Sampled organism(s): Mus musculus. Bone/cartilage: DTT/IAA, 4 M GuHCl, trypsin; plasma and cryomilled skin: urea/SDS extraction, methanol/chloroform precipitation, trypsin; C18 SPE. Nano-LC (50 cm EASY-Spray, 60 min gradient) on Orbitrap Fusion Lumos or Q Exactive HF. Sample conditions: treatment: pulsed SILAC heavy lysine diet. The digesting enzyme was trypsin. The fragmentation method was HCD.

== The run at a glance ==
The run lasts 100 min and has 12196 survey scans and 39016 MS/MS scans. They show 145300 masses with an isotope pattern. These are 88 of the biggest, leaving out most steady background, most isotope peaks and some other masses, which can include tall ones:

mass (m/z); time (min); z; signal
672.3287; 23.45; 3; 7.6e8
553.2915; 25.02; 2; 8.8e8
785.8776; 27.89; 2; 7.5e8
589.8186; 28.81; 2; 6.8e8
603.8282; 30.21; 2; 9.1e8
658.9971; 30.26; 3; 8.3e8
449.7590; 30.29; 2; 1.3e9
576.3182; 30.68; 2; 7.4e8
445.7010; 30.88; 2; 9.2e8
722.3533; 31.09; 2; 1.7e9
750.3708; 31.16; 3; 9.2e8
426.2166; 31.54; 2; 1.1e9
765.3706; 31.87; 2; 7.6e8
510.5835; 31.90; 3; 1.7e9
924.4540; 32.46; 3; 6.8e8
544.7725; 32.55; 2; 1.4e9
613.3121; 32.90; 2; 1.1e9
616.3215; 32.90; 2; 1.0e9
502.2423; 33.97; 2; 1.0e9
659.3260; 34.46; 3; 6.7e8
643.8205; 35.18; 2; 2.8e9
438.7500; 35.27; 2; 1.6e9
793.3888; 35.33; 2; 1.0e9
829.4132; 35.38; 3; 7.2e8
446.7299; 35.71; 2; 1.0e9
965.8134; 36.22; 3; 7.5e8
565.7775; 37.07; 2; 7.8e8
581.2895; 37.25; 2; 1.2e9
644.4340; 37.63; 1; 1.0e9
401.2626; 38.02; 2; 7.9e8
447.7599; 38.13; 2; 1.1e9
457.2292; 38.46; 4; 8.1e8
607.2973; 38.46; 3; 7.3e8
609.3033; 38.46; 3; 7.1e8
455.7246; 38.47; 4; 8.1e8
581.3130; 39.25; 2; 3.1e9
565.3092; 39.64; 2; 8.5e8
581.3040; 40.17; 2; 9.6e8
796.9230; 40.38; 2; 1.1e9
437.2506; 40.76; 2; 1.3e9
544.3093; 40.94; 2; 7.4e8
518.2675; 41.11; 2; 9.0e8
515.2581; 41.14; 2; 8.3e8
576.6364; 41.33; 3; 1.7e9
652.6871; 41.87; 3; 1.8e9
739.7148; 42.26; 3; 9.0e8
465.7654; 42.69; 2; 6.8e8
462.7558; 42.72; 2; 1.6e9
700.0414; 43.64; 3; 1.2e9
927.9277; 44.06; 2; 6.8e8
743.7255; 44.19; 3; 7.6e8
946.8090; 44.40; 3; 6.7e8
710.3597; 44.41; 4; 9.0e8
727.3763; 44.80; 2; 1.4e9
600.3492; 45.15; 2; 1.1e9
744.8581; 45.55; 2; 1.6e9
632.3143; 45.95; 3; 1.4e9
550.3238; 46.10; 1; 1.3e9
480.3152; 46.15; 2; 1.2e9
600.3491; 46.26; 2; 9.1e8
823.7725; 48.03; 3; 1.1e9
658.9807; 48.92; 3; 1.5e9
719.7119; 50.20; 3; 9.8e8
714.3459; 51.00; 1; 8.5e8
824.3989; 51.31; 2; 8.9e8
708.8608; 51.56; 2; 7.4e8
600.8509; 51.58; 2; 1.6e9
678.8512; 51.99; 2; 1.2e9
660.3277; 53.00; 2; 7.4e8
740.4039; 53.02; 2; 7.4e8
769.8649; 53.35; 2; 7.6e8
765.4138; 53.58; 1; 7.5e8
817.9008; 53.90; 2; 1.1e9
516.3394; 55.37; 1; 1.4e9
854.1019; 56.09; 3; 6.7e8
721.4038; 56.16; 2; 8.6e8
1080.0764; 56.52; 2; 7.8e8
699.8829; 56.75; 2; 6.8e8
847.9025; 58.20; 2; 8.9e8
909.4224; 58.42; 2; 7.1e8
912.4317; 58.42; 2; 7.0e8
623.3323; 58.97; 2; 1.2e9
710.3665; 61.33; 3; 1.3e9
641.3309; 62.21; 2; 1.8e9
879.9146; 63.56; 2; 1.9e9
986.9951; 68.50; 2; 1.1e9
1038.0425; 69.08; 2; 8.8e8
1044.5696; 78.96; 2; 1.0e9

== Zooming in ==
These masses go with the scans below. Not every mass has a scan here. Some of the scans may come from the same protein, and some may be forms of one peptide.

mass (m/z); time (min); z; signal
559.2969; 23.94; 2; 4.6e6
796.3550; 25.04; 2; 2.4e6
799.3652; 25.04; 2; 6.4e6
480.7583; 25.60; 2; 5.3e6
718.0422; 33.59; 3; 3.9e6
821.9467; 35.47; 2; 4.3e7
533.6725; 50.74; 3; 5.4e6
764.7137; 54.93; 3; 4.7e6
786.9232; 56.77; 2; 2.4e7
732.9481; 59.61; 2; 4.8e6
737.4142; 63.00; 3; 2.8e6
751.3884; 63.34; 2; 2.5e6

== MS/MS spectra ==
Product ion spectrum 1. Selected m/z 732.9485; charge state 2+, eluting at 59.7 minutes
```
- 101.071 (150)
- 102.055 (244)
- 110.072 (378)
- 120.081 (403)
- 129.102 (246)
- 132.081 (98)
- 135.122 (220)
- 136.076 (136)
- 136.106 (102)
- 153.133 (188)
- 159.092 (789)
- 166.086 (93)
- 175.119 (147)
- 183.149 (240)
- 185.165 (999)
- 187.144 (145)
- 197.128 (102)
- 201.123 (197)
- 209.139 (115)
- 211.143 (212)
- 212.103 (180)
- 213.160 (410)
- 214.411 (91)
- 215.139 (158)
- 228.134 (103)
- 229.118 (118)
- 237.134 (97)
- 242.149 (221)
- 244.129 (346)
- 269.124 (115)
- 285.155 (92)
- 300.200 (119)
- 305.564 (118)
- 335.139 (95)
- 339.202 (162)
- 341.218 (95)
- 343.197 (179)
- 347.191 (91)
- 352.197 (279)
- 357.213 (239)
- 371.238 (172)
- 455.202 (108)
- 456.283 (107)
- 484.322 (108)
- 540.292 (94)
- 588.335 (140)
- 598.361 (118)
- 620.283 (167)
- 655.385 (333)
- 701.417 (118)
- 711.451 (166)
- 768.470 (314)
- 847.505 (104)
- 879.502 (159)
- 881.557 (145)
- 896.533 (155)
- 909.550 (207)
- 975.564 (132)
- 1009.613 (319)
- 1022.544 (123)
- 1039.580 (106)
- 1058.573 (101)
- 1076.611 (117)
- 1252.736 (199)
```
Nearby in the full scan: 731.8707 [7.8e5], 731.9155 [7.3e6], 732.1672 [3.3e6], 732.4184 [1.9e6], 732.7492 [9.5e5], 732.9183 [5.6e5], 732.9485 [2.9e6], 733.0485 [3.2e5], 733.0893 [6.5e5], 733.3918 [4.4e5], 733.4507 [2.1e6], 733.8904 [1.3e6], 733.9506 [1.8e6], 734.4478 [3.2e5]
Peak labels:
y1: 153.13
y2: 300.20
y3: 371.24
y4: 484.32
y5: 598.36
y6: 655.39
y7: 768.47
y8: 896.53
y9: 1009.61
y12: 1252.74
b2: 213.16
b4: 357.21
b5: 456.28
y1-H2O: 135.12
y1-NH3: 136.11
y8-NH3: 879.50
b4-H2O: 339.20
a2: 185.17
int. SGV: 244.13
int. LGN: 285.16
int. VLQ: 341.22
immonium Q: 101.07
immonium F: 120.08
Likeliest peptide: VISGVLQLGNIAFK[Label:13C(6)]
Estimated confidence: 99%

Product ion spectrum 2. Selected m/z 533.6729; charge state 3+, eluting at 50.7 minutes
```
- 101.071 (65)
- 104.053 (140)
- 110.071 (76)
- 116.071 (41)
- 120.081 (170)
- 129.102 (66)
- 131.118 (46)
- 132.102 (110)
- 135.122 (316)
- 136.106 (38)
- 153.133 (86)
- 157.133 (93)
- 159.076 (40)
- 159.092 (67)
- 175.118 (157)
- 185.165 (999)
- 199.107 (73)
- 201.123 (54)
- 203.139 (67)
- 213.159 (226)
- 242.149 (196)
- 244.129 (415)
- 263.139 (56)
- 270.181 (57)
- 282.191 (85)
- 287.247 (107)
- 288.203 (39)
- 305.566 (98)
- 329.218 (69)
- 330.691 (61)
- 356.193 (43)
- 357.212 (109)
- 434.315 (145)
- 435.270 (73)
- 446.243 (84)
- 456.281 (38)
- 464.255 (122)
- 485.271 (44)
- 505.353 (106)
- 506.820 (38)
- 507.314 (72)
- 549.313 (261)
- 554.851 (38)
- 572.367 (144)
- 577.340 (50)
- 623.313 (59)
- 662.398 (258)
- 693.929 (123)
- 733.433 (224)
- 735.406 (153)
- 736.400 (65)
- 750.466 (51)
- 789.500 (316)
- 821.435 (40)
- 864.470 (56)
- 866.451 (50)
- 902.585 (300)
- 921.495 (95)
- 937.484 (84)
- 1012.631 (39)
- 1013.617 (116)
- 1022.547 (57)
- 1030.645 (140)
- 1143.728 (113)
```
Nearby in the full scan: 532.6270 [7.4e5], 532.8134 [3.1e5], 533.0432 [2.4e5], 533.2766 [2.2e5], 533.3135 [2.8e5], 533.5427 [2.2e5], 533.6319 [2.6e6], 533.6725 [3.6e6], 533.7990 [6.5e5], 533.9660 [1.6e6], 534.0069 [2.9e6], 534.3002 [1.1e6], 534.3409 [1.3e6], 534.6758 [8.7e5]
Relative to scan 1, this peptide measures about 134.11 Da heavier. Recurring here: that scan's b2, b4, b5 and y1. Moved by the same mass: scan 1's y2 to 434.32 (y3 here), y3 to 505.35 (y4 here), y6 to 789.50 (y7 here), y7 to 902.59 (y8 here), y8 to 1030.65 (y9 here).
Peak labels:
y1: 153.13
y2: 287.25
y3: 434.32
y4: 505.35
y7: 789.50
y8: 902.59
y9: 1030.65
y10: 1143.73
y10²⁺: 572.37
y13²⁺: 693.93
y14²⁺: 750.47
b2: 213.16
b4: 357.21
b5: 456.28
y1-H2O: 135.12
y1-NH3: 136.11
y9-NH3: 1013.62
y9-NH3²⁺: 507.31
a2: 185.17
a4: 329.22
int. IS: 201.12
int. LQ: 242.15
int. SGV: 244.13
int. GVL: 270.18
int. FK[Label:13C(6)]: 282.19
int. GNIA: 356.19
immonium Q: 101.07
immonium F: 120.08
Likeliest peptide: VISGVLQLGNIAFK[Label:13C(6)]K[Label:13C(6)]
Estimated confidence: 99%

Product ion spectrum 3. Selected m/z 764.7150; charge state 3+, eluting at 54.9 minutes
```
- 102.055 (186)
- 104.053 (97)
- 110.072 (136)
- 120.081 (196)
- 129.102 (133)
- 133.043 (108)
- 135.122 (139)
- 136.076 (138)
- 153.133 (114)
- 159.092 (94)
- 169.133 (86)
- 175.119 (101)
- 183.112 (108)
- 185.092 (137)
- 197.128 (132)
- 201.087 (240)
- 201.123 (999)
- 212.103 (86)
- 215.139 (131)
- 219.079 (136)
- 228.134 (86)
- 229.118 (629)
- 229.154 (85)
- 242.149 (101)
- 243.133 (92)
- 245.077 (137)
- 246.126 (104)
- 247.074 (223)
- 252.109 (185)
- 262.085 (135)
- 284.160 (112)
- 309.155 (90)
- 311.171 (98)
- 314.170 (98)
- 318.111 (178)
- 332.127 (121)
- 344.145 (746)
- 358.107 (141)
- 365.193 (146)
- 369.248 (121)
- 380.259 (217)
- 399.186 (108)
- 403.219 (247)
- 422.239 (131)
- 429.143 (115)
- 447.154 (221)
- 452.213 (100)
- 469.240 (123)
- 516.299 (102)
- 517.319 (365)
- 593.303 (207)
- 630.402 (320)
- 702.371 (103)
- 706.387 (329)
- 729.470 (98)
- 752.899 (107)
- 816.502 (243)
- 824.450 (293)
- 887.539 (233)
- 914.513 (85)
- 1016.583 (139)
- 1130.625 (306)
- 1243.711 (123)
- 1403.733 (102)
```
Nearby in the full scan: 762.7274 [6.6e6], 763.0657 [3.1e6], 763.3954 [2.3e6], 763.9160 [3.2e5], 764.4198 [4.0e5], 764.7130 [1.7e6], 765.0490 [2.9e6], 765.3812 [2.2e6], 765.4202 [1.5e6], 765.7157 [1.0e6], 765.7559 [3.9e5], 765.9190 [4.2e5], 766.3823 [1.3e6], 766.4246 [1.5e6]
Peak labels:
y1: 153.13
y3: 380.26
y4: 517.32
y5: 630.40
y6: 729.47
y7: 816.50
y8: 887.54
y9: 1016.58
y10: 1130.63
y11: 1243.71
y12: 1403.73
y12²⁺: 702.37
y13²⁺: 752.90
b2: 229.12
b3: 344.15
y1-H2O: 135.12
a2: 201.12
int. LT-H2O: 197.13
int. AE: 201.09
int. LT: 215.14
int. DM-CO: 219.08
int. LN: 228.13
int. EL: 243.13
int. ED: 245.08
int. DM: 247.07
int. HN: 252.11
int. TC[Carbamidomethyl]: 262.09
int. AEL: 314.17
int. DMA: 318.11
int. MAE: 332.13
int. LHN: 365.19
int. EDMA: 447.15
immonium E: 102.06
immonium M: 104.05
immonium H: 110.07
immonium C(cam): 133.04
Likeliest peptide: VEDMAELTC[Carbamidomethyl]LNEASVLHNLK[Label:13C(6)]
Estimated confidence: 99%

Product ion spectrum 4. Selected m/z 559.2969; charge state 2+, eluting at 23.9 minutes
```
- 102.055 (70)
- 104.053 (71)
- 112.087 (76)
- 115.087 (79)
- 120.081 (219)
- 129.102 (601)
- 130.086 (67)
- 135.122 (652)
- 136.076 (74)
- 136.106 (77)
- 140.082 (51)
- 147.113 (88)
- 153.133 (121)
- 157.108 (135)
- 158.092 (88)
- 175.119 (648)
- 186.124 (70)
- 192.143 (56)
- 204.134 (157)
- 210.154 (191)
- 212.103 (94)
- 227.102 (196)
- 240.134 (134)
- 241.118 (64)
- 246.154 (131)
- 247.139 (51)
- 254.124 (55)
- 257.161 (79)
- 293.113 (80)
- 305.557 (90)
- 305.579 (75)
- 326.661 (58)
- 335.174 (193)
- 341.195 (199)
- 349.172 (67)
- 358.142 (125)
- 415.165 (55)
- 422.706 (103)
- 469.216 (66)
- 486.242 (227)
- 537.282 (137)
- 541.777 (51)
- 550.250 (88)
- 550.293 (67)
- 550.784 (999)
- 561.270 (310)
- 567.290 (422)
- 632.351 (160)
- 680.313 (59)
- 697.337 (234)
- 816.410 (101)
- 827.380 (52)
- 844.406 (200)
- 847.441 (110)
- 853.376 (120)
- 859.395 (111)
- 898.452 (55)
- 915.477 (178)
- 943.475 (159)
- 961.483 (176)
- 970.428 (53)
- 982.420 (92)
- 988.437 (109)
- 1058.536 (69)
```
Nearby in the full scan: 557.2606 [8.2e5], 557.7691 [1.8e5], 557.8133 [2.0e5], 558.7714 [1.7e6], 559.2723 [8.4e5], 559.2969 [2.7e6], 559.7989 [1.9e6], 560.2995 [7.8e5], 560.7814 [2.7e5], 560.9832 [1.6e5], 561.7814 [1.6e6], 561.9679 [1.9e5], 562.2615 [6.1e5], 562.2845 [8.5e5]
Peak labels:
y1: 175.12
y5: 632.35
y7: 847.44
y8: 961.48
b4: 486.24
b6: 697.34
b6²⁺: 349.17
b7: 844.41
b7²⁺: 422.71
b8: 943.48
y1-H2O: 157.11
y1-NH3: 158.09
y2-NH3: 257.16
b2-NH3: 254.12
b4-NH3: 469.22
b6-NH3: 680.31
b7-NH3: 827.38
a7: 816.41
a8: 915.48
parent-H2O²⁺: 550.29
parent-NH3²⁺: 550.78
immonium R-NH3: 112.09
immonium F: 120.08
Likeliest peptide: RNTNPNFVR
Estimated confidence: 99%

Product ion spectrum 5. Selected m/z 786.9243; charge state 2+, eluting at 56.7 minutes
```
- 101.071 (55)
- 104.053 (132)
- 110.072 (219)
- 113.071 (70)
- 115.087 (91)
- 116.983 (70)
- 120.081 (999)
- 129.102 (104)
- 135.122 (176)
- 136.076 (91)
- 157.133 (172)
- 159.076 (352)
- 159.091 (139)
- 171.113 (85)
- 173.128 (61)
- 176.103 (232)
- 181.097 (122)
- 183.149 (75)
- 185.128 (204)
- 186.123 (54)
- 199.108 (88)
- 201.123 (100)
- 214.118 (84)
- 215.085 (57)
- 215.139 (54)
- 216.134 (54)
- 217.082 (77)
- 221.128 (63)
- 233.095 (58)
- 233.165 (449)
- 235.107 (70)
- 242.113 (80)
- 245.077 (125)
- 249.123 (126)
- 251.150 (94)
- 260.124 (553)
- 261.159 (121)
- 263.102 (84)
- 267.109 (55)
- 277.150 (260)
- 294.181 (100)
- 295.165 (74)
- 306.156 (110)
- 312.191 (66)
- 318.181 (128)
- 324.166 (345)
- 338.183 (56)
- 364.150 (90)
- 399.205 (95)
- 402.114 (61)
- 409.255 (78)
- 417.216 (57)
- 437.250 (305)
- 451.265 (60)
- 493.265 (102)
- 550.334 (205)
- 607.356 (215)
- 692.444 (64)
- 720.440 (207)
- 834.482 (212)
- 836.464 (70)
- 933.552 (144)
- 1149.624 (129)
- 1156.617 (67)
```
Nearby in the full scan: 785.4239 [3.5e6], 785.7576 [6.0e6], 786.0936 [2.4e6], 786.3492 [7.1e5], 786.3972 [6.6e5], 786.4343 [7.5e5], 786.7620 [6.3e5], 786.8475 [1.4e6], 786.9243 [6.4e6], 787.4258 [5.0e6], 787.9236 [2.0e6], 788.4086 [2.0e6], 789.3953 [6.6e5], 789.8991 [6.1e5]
Peak labels:
y1: 176.10
y2: 277.15
b3: 324.17
b4: 437.25
b5: 550.33
b6: 607.36
b7: 720.44
b8: 834.48
b9: 933.55
b11: 1149.62
y1-NH3: 159.08
y2-NH3: 260.12
b3-H2O: 306.16
a4: 409.26
a7: 692.44
int. LG: 171.11
int. VT-CO: 173.13
int. NV-CO: 186.12
int. VT: 201.12
int. NV: 214.12
int. TD: 217.08
int. FT-CO: 221.13
int. DF-CO: 235.11
int. FT: 249.12
int. HL: 251.15
int. DF: 263.10
int. SHL: 338.18
int. TDF: 364.15
int. SHLL: 451.27
immonium H: 110.07
immonium F: 120.08
Likeliest peptide: VSHLLGINVTDFTR[Deamidated]
Estimated confidence: 90%

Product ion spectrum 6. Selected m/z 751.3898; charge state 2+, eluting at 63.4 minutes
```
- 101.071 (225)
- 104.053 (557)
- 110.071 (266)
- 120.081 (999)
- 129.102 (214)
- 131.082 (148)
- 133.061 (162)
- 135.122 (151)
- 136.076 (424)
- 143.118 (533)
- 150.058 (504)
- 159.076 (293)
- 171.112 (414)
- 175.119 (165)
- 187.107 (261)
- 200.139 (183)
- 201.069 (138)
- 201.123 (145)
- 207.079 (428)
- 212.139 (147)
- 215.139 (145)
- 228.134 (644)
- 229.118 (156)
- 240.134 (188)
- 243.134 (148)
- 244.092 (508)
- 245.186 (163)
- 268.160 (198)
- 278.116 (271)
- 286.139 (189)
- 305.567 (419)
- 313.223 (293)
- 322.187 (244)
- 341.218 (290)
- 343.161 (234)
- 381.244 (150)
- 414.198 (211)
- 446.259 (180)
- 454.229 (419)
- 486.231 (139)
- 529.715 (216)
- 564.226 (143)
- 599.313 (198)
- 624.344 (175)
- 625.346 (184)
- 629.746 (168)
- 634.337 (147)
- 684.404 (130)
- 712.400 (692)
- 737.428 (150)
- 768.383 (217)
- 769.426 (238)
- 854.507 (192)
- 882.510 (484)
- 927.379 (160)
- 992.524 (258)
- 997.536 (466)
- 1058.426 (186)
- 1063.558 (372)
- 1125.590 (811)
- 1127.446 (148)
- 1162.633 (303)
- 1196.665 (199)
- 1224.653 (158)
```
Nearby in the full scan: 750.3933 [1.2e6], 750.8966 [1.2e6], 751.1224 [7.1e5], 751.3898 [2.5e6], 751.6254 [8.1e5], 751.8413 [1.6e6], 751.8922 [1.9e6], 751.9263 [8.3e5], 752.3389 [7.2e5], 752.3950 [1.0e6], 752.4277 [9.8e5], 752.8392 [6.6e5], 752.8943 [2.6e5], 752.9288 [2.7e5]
Peak labels:
y1: 150.06
y2: 207.08
y3: 278.12
b4: 486.23
b5: 599.31
b6: 712.40
b7: 769.43
b8: 882.51
b9: 997.54
b10: 1125.59
b11: 1224.65
a2: 187.11
a6: 684.40
a8: 854.51
a11: 1196.67
int. VAG: 228.13
int. GLD: 286.14
int. DQV: 343.16
int. GLDQ: 414.20
immonium Q: 101.07
immonium M: 104.05
Likeliest peptide: DVDRIIGLDQVAGM
Estimated confidence: 99%

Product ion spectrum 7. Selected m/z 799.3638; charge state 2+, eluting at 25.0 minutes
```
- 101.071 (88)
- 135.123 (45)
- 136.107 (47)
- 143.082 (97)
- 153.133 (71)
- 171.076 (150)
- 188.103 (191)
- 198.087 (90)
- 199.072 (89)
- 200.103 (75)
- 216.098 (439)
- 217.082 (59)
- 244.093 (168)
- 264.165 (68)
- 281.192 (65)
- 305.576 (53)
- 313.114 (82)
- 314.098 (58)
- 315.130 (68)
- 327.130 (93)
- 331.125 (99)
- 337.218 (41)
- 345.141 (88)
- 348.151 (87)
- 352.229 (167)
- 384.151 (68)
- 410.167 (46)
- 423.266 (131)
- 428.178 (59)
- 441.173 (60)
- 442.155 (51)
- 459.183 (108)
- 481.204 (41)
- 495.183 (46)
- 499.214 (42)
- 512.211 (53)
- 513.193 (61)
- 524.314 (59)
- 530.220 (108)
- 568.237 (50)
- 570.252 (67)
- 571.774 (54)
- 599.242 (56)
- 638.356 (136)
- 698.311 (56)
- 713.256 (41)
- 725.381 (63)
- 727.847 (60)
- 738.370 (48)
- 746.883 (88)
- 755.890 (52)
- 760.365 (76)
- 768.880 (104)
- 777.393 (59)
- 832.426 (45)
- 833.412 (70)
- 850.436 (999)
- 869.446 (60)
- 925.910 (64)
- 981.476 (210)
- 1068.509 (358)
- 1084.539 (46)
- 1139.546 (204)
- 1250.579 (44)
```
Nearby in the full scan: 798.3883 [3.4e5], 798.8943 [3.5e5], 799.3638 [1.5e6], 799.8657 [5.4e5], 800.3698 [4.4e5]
Peak labels:
y1: 153.13
y2: 281.19
y3: 352.23
y4: 423.27
y5: 524.31
y6: 638.36
y8: 850.44
y9: 981.48
y10: 1068.51
y11: 1139.55
b2: 216.10
b3: 331.13
b4: 459.18
b5: 530.22
y1-H2O: 135.12
y1-NH3: 136.11
y2-NH3: 264.17
y8-H2O: 832.43
y8-NH3: 833.41
y12-NH3: 1250.58
b2-H2O: 198.09
b2-NH3: 199.07
b3-H2O: 313.11
b3-NH3: 314.10
b4-H2O: 441.17
b4-NH3: 442.16
b5-H2O: 512.21
b5-NH3: 513.19
b6-H2O: 599.24
a2: 188.10
int. AA: 143.08
int. QA: 200.10
int. TD: 217.08
int. DQ: 244.09
int. DQA: 315.13
int. PDN: 327.13
int. TDQ: 345.14
int. PDNT: 428.18
int. PDNTA: 499.21
int. PDNTAA: 570.25
immonium Q: 101.07
Likeliest peptide: NTDQASMPDNTAAQK[Label:13C(6)]
Estimated confidence: 99%

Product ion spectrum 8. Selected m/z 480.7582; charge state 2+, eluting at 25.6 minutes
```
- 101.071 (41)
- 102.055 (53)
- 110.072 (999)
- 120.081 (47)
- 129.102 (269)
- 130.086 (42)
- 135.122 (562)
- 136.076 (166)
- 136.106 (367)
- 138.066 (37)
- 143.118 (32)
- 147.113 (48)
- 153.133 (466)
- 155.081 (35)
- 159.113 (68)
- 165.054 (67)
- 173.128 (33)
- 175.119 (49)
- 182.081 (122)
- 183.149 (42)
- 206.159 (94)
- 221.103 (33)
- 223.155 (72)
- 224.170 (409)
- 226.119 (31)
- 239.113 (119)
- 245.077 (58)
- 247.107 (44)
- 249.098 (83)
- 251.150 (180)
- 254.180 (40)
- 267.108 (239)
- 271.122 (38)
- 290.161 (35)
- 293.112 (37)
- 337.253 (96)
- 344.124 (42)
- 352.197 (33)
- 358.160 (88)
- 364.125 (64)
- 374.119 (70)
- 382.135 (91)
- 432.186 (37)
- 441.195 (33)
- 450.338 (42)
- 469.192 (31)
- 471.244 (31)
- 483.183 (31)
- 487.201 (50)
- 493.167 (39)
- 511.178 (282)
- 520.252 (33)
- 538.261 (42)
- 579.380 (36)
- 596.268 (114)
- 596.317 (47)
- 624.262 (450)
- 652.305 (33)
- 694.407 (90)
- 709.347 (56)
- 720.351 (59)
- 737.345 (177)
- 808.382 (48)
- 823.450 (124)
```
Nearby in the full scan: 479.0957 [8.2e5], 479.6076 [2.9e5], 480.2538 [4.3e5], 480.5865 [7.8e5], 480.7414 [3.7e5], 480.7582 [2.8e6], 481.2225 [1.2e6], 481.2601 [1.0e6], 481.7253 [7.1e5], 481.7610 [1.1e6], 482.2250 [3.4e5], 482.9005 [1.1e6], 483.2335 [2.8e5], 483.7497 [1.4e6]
Peak labels:
y1: 153.13
y2: 224.17
y3: 337.25
y4: 450.34
y5: 579.38
y6: 694.41
y7: 823.45
b2: 267.11
b3: 382.14
b4: 511.18
b5: 624.26
b6: 737.35
b7: 808.38
y1-H2O: 135.12
y1-NH3: 136.11
y2-H2O: 206.16
b2-H2O: 249.10
b3-H2O: 364.13
b4-H2O: 493.17
a2: 239.11
a4: 483.18
a5: 596.27
a6: 709.35
int. ED: 245.08
int. DEL: 358.16
int. EDE: 374.12
int. DELL: 471.24
int. EDEL: 487.20
immonium E: 102.06
immonium H: 110.07
Likeliest peptide: HEDELLAK[Label:13C(6)]
Estimated confidence: 99%

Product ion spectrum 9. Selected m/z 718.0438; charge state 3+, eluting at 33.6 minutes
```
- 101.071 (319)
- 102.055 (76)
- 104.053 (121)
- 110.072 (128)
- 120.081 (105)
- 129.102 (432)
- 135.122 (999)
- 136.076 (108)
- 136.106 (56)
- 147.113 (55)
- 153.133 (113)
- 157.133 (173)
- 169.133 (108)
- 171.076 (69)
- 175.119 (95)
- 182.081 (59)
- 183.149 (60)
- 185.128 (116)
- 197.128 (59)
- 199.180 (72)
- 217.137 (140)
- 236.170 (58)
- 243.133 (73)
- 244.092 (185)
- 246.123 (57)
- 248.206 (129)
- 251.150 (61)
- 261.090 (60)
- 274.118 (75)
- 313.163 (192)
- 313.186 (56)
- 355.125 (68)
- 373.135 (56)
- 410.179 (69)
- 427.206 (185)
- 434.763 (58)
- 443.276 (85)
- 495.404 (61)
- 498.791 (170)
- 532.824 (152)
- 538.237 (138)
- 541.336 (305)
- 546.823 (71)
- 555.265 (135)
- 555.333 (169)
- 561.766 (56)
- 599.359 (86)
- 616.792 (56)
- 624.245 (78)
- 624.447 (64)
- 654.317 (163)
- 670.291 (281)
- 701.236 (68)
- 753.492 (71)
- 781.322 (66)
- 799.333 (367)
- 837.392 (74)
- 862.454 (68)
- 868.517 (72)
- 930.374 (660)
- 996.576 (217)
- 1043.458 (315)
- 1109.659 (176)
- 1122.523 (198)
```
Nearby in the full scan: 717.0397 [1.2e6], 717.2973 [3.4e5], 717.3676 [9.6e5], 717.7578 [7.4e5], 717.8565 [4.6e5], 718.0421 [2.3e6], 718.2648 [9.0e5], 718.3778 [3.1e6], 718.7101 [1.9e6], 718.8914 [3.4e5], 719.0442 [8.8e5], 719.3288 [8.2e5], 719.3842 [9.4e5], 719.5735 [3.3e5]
Peak labels:
y1: 153.13
y2: 313.16
y3: 427.21
y4: 555.27
y5: 670.29
y6: 799.33
y7: 930.37
y8: 1043.46
b2: 248.21
b4: 495.40
b5: 624.45
b6: 753.49
b7: 868.52
b7²⁺: 434.76
b8: 996.58
b8²⁺: 498.79
b9: 1109.66
b9²⁺: 555.33
y1-H2O: 135.12
y1-NH3: 136.11
y3-NH3: 410.18
y4-NH3: 538.24
y6-H2O: 781.32
b3-NH3²⁺: 183.15
b9-NH3²⁺: 546.82
int. LE: 243.13
int. DQ: 244.09
int. ME: 261.09
int. EDQ-H2O: 355.13
int. EDQ: 373.14
immonium Q: 101.07
immonium E: 102.06
immonium M: 104.05
Likeliest peptide: LK[Label:13C(6)]K[Label:13C(6)]LEEDQIIMEDQNC[Carbamidomethyl]K[Label:13C(6)]
Estimated confidence: 99%

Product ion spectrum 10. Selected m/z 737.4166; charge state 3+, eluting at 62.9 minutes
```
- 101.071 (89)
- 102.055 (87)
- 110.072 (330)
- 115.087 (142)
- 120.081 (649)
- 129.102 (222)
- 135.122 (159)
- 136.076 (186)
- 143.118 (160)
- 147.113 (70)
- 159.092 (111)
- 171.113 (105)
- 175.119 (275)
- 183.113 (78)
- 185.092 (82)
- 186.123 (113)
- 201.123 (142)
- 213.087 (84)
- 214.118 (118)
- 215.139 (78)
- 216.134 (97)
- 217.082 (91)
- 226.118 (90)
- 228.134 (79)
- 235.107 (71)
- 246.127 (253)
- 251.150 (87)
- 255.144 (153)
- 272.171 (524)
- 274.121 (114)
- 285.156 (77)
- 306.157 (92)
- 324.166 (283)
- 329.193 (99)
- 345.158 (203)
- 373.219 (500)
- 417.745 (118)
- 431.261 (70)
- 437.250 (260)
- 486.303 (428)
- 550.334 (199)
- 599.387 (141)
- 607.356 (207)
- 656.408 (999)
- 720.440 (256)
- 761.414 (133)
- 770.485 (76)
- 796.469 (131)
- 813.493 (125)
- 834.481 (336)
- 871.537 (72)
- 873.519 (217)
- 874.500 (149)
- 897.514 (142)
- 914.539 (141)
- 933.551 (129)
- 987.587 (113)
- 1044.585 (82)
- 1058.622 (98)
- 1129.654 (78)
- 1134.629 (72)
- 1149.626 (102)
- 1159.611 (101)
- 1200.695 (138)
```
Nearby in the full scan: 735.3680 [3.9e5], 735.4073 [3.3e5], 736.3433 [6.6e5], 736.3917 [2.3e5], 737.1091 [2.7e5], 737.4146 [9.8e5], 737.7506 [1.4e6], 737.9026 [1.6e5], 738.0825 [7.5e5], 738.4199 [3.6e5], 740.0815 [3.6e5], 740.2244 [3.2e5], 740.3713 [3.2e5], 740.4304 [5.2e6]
Compared with scan 5, this peptide measures about 637.39 Da heavier. Shared peaks include scan 5's b3, b4, b5, b6, b7, b8, b9 and b11. Shifted by that mass: scan 5's y1 to 813.49 (y7 here), y2 to 914.54 (y8 here).
Peak labels:
y1: 175.12
y2: 272.17
y3: 373.22
y4: 486.30
y5: 599.39
y6: 656.41
y7: 813.49
y8: 914.54
b3: 324.17
b4: 437.25
b5: 550.33
b6: 607.36
b7: 720.44
b8: 834.48
b8²⁺: 417.75
b9: 933.55
b11: 1149.63
y2-NH3: 255.14
y7-NH3: 796.47
y8-NH3: 897.51
y9-NH3: 1044.59
y10-NH3: 1159.61
b3-H2O: 306.16
int. LG-CO: 143.12
int. LG: 171.11
int. VT-H2O: 183.11
int. NV-CO: 186.12
int. VT: 201.12
int. NV: 214.12
int. LT: 215.14
int. TD: 217.08
int. IN: 228.13
int. HL: 251.15
int. GIN: 285.16
immonium H: 110.07
immonium F: 120.08
Likeliest peptide: VSHLLGINVTDFTR[Deamidated]GILTPR
Estimated confidence: 90%

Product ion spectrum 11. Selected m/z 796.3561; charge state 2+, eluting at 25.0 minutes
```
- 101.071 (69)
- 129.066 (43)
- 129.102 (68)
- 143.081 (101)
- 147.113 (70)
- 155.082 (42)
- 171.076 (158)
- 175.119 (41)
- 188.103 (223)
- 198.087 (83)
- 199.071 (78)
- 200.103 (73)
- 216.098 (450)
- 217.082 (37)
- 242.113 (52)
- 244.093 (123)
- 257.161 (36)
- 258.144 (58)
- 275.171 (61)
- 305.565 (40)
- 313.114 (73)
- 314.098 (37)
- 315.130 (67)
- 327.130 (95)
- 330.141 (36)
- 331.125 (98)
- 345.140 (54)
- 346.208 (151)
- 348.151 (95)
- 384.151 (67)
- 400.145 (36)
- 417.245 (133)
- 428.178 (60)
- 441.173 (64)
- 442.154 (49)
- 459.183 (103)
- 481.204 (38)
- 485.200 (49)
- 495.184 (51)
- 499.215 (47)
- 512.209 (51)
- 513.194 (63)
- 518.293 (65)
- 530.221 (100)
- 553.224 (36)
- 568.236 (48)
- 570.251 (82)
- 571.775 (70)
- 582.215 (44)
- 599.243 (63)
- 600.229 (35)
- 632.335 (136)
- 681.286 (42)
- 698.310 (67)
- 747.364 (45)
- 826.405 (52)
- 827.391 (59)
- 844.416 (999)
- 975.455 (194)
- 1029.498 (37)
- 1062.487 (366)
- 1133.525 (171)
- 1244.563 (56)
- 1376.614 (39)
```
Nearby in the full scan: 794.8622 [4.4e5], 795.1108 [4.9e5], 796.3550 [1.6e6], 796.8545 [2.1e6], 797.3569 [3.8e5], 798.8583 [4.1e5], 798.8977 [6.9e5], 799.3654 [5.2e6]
Compared with scan 7, the neutral mass is about 6.02 Da lighter. Shared peaks include scan 7's b2, b3, b4 and b5. Moved by the same mass: that scan's y1 to 147.11, y2 to 275.17, y3 to 346.21, y4 to 417.25, y5 to 518.29.
Peak labels:
y1: 147.11
y2: 275.17
y3: 346.21
y4: 417.25
y5: 518.29
y6: 632.34
y7: 747.36
y8: 844.42
y9: 975.46
y10: 1062.49
y11: 1133.53
y13: 1376.61
b2: 216.10
b3: 331.13
b4: 459.18
b5: 530.22
y1-H2O: 129.10
y2-H2O: 257.16
y2-NH3: 258.14
y8-H2O: 826.41
y8-NH3: 827.39
y12-NH3: 1244.56
b2-H2O: 198.09
b2-NH3: 199.07
b3-H2O: 313.11
b3-NH3: 314.10
b4-H2O: 441.17
b4-NH3: 442.15
b5-H2O: 512.21
b5-NH3: 513.19
b6-H2O: 599.24
b6-NH3: 600.23
a2: 188.10
int. AA: 143.08
int. QA: 200.10
int. TD: 217.08
int. DQ: 244.09
int. DQA: 315.13
int. PDN: 327.13
int. TDQ: 345.14
int. PDNT: 428.18
int. PDNTA: 499.22
int. PDNTAA: 570.25
immonium Q: 101.07
Likeliest peptide: NTDQASMPDNTAAQK
Estimated confidence: 99%

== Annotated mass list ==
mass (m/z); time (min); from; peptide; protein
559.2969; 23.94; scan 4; RNTNPNFVR; Myh9 (or a close relative)
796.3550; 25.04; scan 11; NTDQASMPDNTAAQK; Myh9 (or a close relative)
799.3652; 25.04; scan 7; NTDQASMPDNTAAQK[Label:13C(6)]; Myh9 (or a close relative)
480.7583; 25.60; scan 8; HEDELLAK[Label:13C(6)]; Myh9
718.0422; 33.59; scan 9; LK[Label:13C(6)]K[Label:13C(6)]LEEDQIIMEDQNC[Carbamidomethyl]K[Label:13C(6)]; Myh9
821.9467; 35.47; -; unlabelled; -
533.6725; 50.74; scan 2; VISGVLQLGNIAFK[Label:13C(6)]K[Label:13C(6)]; Myh9
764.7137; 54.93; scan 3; VEDMAELTC[Carbamidomethyl]LNEASVLHNLK[Label:13C(6)]; Myh9 (or a close relative)
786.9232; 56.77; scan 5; VSHLLGINVTDFTR[Deamidated]; Myh9
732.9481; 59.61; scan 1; VISGVLQLGNIAFK[Label:13C(6)]; Myh9
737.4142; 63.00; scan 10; VSHLLGINVTDFTR[Deamidated]GILTPR; Myh9
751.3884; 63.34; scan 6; DVDRIIGLDQVAGM; Myh9

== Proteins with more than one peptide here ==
- Scans 1, 2, 3, 4, 5, 6, 7, 8, 9, 10 and 11: 10 peptides of Myosin-9 (Myh9, Q8VDD5). These scans cover residues 83-102, 342-356, 359-393, 614-627, 662-670, 843-850 and 973-989 of its 1960 residues. 3 of the peptides could also come from a close relative.